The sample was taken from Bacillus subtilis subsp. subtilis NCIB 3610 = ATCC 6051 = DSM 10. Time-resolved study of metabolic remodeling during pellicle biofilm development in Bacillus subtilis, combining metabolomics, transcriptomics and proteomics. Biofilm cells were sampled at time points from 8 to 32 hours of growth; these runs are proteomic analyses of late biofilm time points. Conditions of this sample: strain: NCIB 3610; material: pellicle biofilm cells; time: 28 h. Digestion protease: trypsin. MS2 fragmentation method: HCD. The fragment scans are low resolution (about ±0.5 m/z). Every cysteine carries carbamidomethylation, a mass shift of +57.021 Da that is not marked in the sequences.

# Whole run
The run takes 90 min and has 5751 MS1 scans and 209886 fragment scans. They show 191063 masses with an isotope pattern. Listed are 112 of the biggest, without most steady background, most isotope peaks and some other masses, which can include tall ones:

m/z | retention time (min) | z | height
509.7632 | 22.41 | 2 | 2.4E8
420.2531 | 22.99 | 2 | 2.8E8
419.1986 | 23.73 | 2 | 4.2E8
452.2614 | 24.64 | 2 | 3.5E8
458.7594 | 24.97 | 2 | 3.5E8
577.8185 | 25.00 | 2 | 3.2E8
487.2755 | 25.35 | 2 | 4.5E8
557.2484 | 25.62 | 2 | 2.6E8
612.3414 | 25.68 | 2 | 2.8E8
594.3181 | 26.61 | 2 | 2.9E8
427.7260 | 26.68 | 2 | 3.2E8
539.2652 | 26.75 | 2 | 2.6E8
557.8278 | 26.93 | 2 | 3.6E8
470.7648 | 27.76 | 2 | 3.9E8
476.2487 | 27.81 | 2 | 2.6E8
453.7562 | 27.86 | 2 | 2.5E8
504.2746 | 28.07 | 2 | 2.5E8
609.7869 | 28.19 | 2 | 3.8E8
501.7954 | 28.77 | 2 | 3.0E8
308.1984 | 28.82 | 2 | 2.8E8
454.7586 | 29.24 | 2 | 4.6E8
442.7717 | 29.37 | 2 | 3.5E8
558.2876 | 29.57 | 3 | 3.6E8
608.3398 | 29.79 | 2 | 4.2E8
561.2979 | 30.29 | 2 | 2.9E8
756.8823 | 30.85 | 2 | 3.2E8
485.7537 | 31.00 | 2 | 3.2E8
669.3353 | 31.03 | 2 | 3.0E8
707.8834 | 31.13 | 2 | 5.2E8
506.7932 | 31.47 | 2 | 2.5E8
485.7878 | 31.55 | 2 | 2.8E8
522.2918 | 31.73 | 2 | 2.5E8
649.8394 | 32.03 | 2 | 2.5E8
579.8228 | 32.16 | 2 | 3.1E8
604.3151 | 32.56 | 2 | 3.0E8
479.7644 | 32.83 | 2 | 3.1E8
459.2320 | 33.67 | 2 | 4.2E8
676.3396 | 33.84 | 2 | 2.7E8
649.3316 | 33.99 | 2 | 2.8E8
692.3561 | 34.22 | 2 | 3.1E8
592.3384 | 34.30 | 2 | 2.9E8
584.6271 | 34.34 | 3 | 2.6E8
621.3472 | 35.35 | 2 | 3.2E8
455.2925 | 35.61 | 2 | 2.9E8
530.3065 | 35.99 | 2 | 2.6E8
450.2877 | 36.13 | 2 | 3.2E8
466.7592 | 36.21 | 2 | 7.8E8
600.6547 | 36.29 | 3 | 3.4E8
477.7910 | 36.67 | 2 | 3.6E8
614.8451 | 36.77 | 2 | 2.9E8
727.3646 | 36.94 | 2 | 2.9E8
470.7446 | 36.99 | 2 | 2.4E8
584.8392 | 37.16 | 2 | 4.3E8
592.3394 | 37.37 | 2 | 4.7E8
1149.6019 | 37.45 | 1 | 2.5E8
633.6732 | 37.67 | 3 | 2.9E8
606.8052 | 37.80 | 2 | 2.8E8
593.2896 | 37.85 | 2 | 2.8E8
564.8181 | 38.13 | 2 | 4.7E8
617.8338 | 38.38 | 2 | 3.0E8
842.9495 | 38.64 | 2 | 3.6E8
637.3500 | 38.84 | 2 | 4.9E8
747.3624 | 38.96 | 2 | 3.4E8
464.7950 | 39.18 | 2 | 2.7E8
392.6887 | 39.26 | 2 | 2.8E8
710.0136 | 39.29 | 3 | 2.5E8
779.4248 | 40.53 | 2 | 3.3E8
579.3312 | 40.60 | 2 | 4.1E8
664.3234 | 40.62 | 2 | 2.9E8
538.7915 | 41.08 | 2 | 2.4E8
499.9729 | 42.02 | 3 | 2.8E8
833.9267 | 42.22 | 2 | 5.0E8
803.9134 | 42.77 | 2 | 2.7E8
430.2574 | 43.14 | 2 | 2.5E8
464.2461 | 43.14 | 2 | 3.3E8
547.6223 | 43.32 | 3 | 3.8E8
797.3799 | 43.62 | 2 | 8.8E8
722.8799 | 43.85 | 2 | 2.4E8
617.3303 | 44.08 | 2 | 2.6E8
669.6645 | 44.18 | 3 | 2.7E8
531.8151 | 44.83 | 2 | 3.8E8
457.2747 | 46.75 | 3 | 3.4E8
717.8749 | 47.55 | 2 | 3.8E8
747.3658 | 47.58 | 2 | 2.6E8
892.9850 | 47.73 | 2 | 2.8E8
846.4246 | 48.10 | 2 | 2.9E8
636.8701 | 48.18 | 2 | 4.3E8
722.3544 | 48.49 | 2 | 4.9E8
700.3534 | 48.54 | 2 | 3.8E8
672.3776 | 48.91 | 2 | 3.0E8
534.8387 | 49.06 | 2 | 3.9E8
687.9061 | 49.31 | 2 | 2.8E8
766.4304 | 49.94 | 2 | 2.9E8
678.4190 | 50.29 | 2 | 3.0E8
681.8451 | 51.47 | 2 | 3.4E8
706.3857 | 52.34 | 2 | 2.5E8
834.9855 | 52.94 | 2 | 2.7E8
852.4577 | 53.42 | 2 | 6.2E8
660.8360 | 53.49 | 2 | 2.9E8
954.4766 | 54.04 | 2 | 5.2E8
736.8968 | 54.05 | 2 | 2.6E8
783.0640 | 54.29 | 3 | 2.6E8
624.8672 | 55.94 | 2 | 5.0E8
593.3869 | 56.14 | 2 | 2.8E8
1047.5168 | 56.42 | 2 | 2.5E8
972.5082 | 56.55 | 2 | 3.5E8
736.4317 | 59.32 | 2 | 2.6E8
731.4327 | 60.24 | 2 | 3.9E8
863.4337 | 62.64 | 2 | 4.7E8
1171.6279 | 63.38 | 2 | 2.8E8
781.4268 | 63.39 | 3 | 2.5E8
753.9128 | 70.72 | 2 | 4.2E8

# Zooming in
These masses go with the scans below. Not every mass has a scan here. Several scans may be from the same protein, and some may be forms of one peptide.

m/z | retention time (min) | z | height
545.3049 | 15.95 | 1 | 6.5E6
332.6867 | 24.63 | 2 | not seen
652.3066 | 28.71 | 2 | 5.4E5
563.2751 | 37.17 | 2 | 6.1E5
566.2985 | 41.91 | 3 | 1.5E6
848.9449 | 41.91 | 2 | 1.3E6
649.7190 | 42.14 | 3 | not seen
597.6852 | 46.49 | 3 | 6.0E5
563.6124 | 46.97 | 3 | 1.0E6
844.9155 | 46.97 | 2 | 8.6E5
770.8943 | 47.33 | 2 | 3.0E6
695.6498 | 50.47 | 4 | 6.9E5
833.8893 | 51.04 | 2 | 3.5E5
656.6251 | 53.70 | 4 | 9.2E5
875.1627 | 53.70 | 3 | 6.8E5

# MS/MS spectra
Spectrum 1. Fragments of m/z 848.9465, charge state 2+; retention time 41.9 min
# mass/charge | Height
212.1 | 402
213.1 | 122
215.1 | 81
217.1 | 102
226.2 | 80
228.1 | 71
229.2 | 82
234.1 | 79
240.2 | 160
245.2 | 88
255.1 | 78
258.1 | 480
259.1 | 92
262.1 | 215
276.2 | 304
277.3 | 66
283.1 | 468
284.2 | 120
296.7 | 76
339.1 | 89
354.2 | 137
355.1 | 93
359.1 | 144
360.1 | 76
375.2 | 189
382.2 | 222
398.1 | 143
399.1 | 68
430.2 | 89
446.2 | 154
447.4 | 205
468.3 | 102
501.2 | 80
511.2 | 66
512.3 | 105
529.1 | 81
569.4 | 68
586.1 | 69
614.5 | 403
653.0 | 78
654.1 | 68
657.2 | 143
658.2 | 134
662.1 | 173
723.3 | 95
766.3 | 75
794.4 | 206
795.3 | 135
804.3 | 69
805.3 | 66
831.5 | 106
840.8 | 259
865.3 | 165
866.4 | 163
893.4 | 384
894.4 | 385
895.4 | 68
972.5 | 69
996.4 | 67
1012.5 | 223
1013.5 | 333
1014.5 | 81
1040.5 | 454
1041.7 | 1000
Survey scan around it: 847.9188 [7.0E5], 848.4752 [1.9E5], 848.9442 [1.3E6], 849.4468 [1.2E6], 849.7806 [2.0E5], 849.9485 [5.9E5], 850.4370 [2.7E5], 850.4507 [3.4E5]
Best candidate: RGYQFAAVFPNAVEK (high)
From: Uncharacterized protein YdhI (ydhI, O05501)
Peak assignments: y2-H2O+ (258.1); y2+ (276.2); b3-H2O+ (359.1); y3+ (375.2); y4+ (446.2); b8++ (447.4); b10++ (569.4); y6+ (657.2); b6+ (723.3); a7+ (766.3); b7+ (794.4); b7+ isotope (795.3); y7+ (804.3); b8+ (893.4); a9+ (1012.5); b9+ (1040.5)

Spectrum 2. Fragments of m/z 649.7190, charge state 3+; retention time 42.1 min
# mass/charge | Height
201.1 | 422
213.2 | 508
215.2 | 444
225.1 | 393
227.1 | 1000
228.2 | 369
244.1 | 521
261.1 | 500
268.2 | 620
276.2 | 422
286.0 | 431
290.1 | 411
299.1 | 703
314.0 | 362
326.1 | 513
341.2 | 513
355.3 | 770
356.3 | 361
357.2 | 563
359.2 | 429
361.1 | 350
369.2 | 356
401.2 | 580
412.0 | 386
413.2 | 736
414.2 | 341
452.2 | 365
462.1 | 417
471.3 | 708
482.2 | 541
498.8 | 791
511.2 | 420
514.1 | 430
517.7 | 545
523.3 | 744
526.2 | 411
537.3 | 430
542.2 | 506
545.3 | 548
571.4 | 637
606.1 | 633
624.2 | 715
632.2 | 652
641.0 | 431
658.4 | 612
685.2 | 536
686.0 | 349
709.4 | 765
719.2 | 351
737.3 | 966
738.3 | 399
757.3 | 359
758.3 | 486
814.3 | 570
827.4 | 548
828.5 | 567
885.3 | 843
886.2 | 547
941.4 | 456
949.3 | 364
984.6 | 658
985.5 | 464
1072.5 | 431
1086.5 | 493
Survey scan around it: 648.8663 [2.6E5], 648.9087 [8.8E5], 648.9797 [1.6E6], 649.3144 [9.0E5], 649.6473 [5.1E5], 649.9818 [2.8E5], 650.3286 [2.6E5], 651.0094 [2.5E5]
Best candidate: RLKPEIPEVAENGILIR (high)
From: Uncharacterized protein YdhI (ydhI, O05501)
Peak assignments: y3+ (401.2); b8++ (482.2); y5+ (571.4); b5+ (624.2); b11++ (632.2); y6+ (685.2); b6+ (737.3); b6+ isotope (738.3); y7+ (814.3); y8+ (885.3); y8+ isotope (886.2); y9+ (984.6); y9+ isotope (985.5)

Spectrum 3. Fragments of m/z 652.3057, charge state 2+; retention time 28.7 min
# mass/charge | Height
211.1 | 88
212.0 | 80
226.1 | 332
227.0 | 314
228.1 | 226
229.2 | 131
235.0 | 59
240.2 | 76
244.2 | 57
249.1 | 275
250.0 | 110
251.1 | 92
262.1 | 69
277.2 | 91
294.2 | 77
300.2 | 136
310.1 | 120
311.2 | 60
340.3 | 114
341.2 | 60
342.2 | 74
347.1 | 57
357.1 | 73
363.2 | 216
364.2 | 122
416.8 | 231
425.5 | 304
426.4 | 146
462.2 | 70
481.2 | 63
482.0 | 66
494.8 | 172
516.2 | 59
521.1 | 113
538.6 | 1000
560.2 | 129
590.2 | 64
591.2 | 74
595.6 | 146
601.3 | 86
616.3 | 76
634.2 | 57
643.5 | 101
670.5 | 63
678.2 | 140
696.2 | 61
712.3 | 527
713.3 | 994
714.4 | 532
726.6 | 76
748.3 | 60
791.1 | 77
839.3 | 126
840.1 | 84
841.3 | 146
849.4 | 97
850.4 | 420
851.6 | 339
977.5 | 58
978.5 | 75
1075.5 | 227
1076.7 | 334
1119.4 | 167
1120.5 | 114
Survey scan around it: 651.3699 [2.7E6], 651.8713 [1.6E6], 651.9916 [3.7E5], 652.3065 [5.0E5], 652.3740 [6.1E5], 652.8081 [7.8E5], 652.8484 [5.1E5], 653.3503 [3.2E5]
Best candidate: AIDYYSETVDK (high)
From: Methyl-accepting chemotaxis protein TlpB (tlpB, P39217)
Peak assignments: y2-H2O+ (244.2); y2+ (262.1); b3+ (300.2); y4+ (462.2); y9++ (560.2); y5+ (591.2); prec-H2O++ (643.5); y6+ (678.2); b6+ (713.3); b6+ isotope (714.4); y7+ (841.3); y9+ (1119.4); y9+ isotope (1120.5)

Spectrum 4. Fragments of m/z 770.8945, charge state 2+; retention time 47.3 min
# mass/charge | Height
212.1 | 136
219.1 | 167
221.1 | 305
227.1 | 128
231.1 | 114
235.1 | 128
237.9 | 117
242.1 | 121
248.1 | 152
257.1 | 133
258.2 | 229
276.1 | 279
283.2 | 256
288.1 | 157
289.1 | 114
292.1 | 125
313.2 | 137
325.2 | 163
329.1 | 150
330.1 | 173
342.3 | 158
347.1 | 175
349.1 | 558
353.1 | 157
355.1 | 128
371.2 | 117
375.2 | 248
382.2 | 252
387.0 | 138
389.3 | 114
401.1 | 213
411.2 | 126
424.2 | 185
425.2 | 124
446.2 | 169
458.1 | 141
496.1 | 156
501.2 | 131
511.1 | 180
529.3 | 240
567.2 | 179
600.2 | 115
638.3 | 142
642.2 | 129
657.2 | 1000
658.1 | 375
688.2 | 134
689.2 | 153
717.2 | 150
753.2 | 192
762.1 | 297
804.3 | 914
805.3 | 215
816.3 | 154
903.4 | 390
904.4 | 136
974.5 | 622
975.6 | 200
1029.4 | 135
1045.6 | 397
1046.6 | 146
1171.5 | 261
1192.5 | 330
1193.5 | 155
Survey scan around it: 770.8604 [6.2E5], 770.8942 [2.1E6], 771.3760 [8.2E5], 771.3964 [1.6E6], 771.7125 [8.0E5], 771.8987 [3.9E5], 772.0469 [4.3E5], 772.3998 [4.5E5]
Relative to scan 1, this peptide measures about 156.10 Da lighter. Shared peaks include scan 1's y2+, y3+, y4+, y6+ and y7+. Moved by the same mass: scan 1's b6+ to 567.2 (b5+ here), b7+ to 638.3 (b6+ here).
Best candidate: GYQFAAVFPNAVEK (high)
From: Uncharacterized protein YdhI (ydhI, O05501)
Peak assignments: b2+ (221.1); y2-H2O+ (258.2); y2+ (276.1); b3+ (349.1); y3+ (375.2); y4+ (446.2); b4+ (496.1); b5+ (567.2); b6+ (638.3); y6+ (657.2); y6+ isotope (658.1); prec-H2O++ (762.1); y7+ (804.3); y7+ isotope (805.3); y8+ (903.4); y8+ isotope (904.4); y9+ (974.5); y9+ isotope (975.6); y10+ (1045.6); y10+ isotope (1046.6); y11+ (1192.5); y11+ isotope (1193.5)

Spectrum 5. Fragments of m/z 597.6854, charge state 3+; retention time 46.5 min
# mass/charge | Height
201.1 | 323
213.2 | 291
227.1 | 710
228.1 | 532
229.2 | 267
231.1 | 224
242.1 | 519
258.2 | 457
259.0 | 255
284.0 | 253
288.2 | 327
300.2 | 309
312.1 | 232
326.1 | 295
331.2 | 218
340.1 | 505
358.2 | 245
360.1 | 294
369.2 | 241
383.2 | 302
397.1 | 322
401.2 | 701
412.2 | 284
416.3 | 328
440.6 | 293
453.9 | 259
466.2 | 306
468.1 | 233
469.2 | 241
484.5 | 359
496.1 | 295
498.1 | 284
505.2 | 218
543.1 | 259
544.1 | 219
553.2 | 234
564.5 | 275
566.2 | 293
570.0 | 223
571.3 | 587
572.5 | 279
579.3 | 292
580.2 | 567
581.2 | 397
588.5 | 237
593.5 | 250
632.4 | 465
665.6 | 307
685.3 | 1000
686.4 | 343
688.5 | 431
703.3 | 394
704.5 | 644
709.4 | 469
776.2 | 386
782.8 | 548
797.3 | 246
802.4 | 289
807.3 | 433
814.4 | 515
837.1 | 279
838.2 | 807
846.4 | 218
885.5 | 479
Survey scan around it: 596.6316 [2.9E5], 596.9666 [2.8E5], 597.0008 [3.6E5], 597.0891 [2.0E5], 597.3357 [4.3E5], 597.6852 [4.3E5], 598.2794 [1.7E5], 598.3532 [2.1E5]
Compared with scan 2, this peptide measures about 156.10 Da lighter. Recurring here: scan 2's y3+, y5+, y6+, y7+ and y8+. Shifted by that mass: that scan's b5+ to 468.1 (b4+ here).
Best candidate: LKPEIPEVAENGILIR (high)
From: Uncharacterized protein YdhI (ydhI, O05501)
Peak assignments: b2+ (242.1); y2+ (288.2); y3-H2O+ (383.2); y3+ (401.2); b8++ (453.9); b4+ (468.1); y5+ (571.3); y5+ isotope (572.5); y6+ (685.3); y6+ isotope (686.4); y7+ (814.4); y8+ (885.5)

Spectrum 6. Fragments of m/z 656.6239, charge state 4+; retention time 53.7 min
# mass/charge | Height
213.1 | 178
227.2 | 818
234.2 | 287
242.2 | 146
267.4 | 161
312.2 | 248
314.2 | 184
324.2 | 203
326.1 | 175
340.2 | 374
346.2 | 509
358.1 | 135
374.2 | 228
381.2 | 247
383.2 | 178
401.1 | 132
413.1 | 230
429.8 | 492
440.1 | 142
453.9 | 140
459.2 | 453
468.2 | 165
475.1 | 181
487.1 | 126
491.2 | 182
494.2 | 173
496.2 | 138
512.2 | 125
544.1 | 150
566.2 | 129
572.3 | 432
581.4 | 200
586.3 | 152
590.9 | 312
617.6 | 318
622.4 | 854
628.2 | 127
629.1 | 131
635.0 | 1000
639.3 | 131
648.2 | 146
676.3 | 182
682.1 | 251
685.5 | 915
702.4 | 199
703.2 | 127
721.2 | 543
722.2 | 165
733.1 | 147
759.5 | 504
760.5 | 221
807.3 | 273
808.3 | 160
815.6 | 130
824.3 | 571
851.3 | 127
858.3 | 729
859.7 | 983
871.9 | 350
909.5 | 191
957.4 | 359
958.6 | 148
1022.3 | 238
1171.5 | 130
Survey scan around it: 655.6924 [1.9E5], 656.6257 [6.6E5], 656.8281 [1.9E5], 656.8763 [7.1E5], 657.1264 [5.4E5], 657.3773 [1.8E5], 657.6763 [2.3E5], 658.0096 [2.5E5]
Against scan 5, the neutral mass is about 832.43 Da heavier. Recurring here: scan 5's b2+, b4+ and b8++.
Best candidate: LKPEIPEVAENGILIRDEILFSK (high)
From: Uncharacterized protein YdhI (ydhI, O05501)
Peak assignments: y2+ (234.2); b2+ (242.2); b6++ (340.2); y3+ (381.2); b8++ (453.9); b4+ (468.2); y4+ (494.2); b5+ (581.4); y10++ (617.6); b12++ (639.3); y12++ (702.4); y13++ (759.5); b7+ (807.3); b7+ isotope (808.3); y14++ (824.3); y7+ (851.3); y15++ (859.7); y16++ (909.5); y18++ (1022.3)

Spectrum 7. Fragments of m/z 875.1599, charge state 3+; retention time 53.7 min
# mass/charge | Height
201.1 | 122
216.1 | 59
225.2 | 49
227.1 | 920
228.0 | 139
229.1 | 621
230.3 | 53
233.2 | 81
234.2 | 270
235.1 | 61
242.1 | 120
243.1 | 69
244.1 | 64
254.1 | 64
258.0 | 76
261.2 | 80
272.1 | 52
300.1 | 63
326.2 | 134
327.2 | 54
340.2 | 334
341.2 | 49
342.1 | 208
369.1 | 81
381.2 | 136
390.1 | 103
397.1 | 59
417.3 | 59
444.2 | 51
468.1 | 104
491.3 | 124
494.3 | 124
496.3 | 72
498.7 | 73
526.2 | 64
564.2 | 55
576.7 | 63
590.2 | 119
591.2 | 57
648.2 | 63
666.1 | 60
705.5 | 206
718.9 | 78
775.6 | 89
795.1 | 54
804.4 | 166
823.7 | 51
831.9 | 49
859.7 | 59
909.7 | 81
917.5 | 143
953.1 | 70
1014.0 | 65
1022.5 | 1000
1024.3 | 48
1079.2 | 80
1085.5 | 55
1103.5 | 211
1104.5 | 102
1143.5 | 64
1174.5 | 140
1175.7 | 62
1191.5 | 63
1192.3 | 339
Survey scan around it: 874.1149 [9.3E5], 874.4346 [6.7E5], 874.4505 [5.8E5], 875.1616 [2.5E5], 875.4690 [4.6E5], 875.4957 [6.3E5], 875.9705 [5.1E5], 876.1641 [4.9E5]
Same neutral mass as scan 6, at another charge and at about the same time. Shared peaks include scan 6's b2+, b4+, y2+, y3+, y4+, y15++ and y18++.
Best candidate: LKPEIPEVAENGILIRDEILFSK (fairly high)
From: Uncharacterized protein YdhI (ydhI, O05501)
Peak assignments: y2-H2O+ (216.1); b2-NH3+ (225.2); y2+ (234.2); b2+ (242.1); y3+ (381.2); b4+ (468.1); y4+ (494.3); y15++ (859.7); y18++ (1022.5)

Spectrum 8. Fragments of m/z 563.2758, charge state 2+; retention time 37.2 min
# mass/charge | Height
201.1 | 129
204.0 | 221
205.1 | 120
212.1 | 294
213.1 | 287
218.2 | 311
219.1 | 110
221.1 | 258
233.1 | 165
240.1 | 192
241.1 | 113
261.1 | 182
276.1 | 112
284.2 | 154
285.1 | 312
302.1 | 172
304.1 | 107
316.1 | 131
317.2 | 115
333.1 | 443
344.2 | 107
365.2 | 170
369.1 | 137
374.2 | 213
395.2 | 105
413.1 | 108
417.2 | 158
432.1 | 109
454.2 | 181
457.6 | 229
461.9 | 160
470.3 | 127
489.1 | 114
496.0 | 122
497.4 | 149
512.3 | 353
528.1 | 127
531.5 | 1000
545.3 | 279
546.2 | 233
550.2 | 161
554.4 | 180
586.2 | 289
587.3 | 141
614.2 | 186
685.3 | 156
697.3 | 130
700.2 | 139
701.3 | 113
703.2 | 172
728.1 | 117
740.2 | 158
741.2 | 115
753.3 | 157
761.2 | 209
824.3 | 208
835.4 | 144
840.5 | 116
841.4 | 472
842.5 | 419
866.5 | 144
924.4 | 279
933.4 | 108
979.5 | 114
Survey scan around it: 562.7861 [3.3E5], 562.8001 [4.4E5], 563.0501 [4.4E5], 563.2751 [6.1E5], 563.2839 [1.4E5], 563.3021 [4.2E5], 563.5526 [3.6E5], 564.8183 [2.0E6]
Best candidate: HM[+15.9949]LTDFFAK (high)
From: Uncharacterized protein YdhI (ydhI, O05501)
Peak assignments: y2-NH3+ (201.1); y2+ (218.2); b2+ (285.1); y3+ (365.2); y4+ (512.3); prec-H2O++ (554.4); b5+ (614.2); b6+ (761.2); y7+ (841.4); b8+ (979.5)

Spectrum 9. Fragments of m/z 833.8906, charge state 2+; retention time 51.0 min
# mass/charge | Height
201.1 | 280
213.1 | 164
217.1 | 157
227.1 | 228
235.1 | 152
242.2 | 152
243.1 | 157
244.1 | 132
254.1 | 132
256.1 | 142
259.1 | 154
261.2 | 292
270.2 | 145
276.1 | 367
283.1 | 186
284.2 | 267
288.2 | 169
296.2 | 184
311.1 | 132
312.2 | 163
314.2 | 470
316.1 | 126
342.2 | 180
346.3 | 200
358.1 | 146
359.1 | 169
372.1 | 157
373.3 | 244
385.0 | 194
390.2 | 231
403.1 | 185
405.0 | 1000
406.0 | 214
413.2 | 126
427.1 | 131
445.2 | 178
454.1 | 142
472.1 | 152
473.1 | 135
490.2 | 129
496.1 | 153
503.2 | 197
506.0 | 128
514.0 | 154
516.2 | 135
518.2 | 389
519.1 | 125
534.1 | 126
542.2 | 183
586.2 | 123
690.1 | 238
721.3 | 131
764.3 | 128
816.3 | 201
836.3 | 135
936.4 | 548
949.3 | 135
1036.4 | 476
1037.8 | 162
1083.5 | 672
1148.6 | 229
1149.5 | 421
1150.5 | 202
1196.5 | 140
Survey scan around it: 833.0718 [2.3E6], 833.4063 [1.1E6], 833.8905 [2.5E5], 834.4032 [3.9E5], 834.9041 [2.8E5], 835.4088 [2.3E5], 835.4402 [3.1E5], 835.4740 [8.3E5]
Best candidate: DCEIISLDSMIENK (high)
From: Uncharacterized protein YdhI (ydhI, O05501)
Peak assignments: y2-H2O+ (243.1); y2+ (261.2); b2+ (276.1); y3-H2O+ (372.1); y3+ (390.2); b3+ (405.0); b3+ isotope (406.0); a4+ (490.2); y4+ (503.2); b4+ (518.2); b4+ isotope (519.1); y6+ (721.3); y7+ (836.3); y8+ (949.3); y9+ (1036.4); y10+ (1149.5); y10+ isotope (1150.5)

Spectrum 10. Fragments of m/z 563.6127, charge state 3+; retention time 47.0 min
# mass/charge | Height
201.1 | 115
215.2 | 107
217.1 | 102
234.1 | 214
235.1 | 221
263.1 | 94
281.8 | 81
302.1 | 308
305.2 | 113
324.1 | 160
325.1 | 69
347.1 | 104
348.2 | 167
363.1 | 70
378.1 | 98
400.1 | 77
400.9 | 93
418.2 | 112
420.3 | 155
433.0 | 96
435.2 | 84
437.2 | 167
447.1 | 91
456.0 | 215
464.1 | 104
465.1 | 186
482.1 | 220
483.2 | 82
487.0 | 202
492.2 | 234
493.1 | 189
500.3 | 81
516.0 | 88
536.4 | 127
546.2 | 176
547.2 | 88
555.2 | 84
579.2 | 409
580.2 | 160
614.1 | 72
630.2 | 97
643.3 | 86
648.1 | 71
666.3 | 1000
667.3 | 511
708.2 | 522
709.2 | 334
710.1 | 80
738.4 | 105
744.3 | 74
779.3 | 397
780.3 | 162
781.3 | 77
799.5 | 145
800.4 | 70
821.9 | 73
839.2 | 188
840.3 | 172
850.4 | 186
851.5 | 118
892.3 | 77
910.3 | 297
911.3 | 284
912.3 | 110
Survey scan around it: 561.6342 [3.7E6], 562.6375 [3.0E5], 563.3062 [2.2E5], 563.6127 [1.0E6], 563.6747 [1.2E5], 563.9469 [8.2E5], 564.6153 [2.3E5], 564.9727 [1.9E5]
Best candidate: HWGTPEMAISSGIFR (high)
From: Uncharacterized protein YdhI (ydhI, O05501)
Peak assignments: b2+ (324.1); b3-H2O+ (363.1); y3-NH3+ (418.2); b7++ (420.3); y3+ (435.2); b4-H2O+ (464.1); b4+ (482.1); b4+ isotope (483.2); y4+ (492.2); y5+ or b5+ (579.2); y6+ (666.3); y6+ isotope (667.3); b6+ (708.2); y7+ (779.3); y7+ isotope (780.3); b7+ (839.2); y8+ (850.4); y8+ isotope (851.5); b8-H2O+ (892.3); b8+ (910.3)

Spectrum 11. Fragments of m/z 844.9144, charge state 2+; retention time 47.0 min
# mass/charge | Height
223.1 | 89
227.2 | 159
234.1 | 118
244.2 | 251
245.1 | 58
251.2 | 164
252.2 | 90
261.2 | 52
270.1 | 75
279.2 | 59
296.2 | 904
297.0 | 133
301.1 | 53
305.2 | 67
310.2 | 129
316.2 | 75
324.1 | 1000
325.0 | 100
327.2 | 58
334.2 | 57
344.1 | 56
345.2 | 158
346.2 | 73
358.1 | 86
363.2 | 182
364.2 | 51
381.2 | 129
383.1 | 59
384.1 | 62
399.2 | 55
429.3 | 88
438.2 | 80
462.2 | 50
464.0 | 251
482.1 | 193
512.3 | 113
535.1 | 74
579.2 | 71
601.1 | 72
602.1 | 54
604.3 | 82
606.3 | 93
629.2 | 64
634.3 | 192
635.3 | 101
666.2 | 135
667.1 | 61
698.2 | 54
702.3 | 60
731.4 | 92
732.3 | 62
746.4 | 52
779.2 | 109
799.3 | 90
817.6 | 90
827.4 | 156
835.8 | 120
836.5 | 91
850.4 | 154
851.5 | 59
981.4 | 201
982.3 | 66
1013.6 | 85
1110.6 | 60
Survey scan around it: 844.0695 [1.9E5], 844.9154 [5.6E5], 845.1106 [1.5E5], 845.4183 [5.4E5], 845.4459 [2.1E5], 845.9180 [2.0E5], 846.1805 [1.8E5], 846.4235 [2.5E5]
The same neutral mass as scan 10, at another charge and at about the same time. Shared peaks include that scan's b2+, b4+, y6+, y7+ and y8+.
Best candidate: HWGTPEMAISSGIFR (high)
From: Uncharacterized protein YdhI (ydhI, O05501)
Peak assignments: a2+ (296.2); b2+ (324.1); b3+ or y7-H2O++ (381.2); b4+ (482.1); b9++ (512.3); y11++ (604.3); y6+ (666.2); y6+ isotope (667.1); y7+ (779.2); prec-H2O++ (835.8); y8+ (850.4); y8+ isotope (851.5); y9+ (981.4); y9+ isotope (982.3); y10+ (1110.6)

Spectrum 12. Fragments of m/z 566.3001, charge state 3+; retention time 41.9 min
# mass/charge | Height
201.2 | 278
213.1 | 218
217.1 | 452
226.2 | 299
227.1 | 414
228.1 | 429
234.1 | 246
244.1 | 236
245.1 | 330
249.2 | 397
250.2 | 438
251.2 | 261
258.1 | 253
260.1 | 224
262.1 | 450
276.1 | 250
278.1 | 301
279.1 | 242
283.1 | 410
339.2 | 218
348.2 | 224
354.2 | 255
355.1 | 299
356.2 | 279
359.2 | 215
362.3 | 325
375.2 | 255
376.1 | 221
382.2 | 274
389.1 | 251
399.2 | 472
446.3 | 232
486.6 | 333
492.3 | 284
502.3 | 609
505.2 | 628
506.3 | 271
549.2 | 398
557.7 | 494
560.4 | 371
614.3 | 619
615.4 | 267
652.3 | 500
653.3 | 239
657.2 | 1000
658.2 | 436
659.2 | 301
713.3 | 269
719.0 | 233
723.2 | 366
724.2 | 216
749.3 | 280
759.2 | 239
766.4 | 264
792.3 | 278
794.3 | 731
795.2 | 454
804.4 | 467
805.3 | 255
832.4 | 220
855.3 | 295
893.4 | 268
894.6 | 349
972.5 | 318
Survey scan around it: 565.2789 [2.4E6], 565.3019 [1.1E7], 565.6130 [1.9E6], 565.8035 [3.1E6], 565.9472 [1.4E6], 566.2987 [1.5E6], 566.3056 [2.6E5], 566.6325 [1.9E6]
Same neutral mass as scan 1, at another charge and at about the same time. Shared peaks include that scan's b6+, b7+, b8+, y2+, y3+, y4+, y6+ and y7+.
Best candidate: RGYQFAAVFPNAVEK (high)
From: Uncharacterized protein YdhI (ydhI, O05501)
Peak assignments: y2+ (276.1); b3-H2O+ (359.2); b6++ (362.3); y3+ (375.2); y4+ (446.3); b4+ (505.2); b4+ isotope (506.3); b5+ (652.3); b5+ isotope (653.3); y6+ (657.2); y6+ isotope (658.2); b6+ (723.2); b6+ isotope (724.2); b7+ (794.3); b7+ isotope (795.2); y7+ (804.4); y7+ isotope (805.3); b8+ (893.4)

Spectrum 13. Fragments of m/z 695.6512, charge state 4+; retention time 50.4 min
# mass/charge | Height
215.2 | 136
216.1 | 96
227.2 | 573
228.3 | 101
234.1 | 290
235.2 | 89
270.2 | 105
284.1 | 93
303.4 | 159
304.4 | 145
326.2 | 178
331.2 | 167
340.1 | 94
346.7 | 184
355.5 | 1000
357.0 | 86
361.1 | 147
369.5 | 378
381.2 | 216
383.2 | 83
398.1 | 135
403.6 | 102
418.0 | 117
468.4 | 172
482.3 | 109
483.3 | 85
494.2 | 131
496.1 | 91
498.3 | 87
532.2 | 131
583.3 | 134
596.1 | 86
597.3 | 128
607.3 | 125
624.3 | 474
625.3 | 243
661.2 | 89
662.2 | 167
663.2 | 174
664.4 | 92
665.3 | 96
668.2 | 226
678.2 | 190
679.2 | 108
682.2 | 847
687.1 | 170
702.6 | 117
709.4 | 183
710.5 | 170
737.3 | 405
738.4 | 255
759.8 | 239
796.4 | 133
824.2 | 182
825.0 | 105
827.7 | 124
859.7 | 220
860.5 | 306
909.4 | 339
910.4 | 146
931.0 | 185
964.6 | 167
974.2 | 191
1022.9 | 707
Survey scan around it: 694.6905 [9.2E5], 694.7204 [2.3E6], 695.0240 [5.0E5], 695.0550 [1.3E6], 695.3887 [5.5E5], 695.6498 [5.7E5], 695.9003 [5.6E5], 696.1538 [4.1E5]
Compared with scan 6, this peptide measures about 156.11 Da heavier. Shared peaks include that scan's y2+, y3+, y4+, y12++, y13++, y14++, y15++ and y16++. Shifted by that mass, divided by the ion's charge: that scan's b2+ to 398.1 (b3+ here), b4+ to 624.3 (b5+ here), b5+ to 737.3 (b6+ here), b6++ to 418.0 (b7++ here).
Best candidate: RLKPEIPEVAENGILIRDEILFSK (high)
From: Uncharacterized protein YdhI (ydhI, O05501)
Peak assignments: y2+ (234.1); b2+ (270.2); b6++ (369.5); y3+ (381.2); b3+ (398.1); b7++ (418.0); b8++ (482.3); y4+ (494.2); y5+ (607.3); b5+ (624.3); b5+ isotope (625.3); b18+++ or y18+++ (682.2); y12++ (702.6); b6+ (737.3); y13++ (759.8); y14++ (824.2); y15++ (859.7); y16++ (909.4); b18++ (1022.9)

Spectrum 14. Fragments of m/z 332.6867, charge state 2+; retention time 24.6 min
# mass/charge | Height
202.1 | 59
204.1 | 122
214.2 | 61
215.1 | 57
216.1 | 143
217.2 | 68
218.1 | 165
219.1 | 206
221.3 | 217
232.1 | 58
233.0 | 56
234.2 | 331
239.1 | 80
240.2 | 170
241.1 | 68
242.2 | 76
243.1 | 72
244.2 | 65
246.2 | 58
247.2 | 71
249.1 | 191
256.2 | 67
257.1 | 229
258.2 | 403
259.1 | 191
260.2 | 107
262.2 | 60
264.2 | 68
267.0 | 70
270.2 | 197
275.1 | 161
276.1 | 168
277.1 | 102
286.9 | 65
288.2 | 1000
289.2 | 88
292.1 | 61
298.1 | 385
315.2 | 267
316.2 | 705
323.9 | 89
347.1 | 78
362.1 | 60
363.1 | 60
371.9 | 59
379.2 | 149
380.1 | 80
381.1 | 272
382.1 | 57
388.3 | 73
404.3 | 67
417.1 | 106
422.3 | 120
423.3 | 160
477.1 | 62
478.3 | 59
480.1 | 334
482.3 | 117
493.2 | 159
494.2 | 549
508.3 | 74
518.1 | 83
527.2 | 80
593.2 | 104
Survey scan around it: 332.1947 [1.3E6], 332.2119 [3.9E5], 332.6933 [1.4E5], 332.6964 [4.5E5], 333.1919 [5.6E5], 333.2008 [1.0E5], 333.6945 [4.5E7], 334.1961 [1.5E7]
Best candidate: unknown

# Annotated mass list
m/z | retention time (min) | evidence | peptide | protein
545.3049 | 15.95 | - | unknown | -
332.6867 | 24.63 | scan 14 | unknown | -
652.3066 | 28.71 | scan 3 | AIDYYSETVDK | tlpB
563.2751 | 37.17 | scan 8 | HM[+15.9949]LTDFFAK | ydhI
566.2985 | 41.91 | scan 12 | RGYQFAAVFPNAVEK | ydhI
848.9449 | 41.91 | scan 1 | RGYQFAAVFPNAVEK | ydhI
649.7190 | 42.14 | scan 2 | RLKPEIPEVAENGILIR | ydhI
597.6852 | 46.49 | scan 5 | LKPEIPEVAENGILIR | ydhI
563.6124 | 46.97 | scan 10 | HWGTPEMAISSGIFR | ydhI
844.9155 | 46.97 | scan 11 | HWGTPEMAISSGIFR | ydhI
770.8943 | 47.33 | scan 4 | GYQFAAVFPNAVEK | ydhI
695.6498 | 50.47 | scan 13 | RLKPEIPEVAENGILIRDEILFSK | ydhI
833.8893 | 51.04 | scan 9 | DCEIISLDSMIENK | ydhI
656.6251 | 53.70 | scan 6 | LKPEIPEVAENGILIRDEILFSK | ydhI
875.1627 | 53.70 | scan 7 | LKPEIPEVAENGILIRDEILFSK | ydhI

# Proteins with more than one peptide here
- Scans 1, 2, 4, 5, 6, 7, 8, 9, 10, 11, 12 and 13: 9 peptides of Uncharacterized protein YdhI (ydhI, O05501). These scans cover residues 13-36, 64-77, 117-131 and 134-157 of its 160 residues.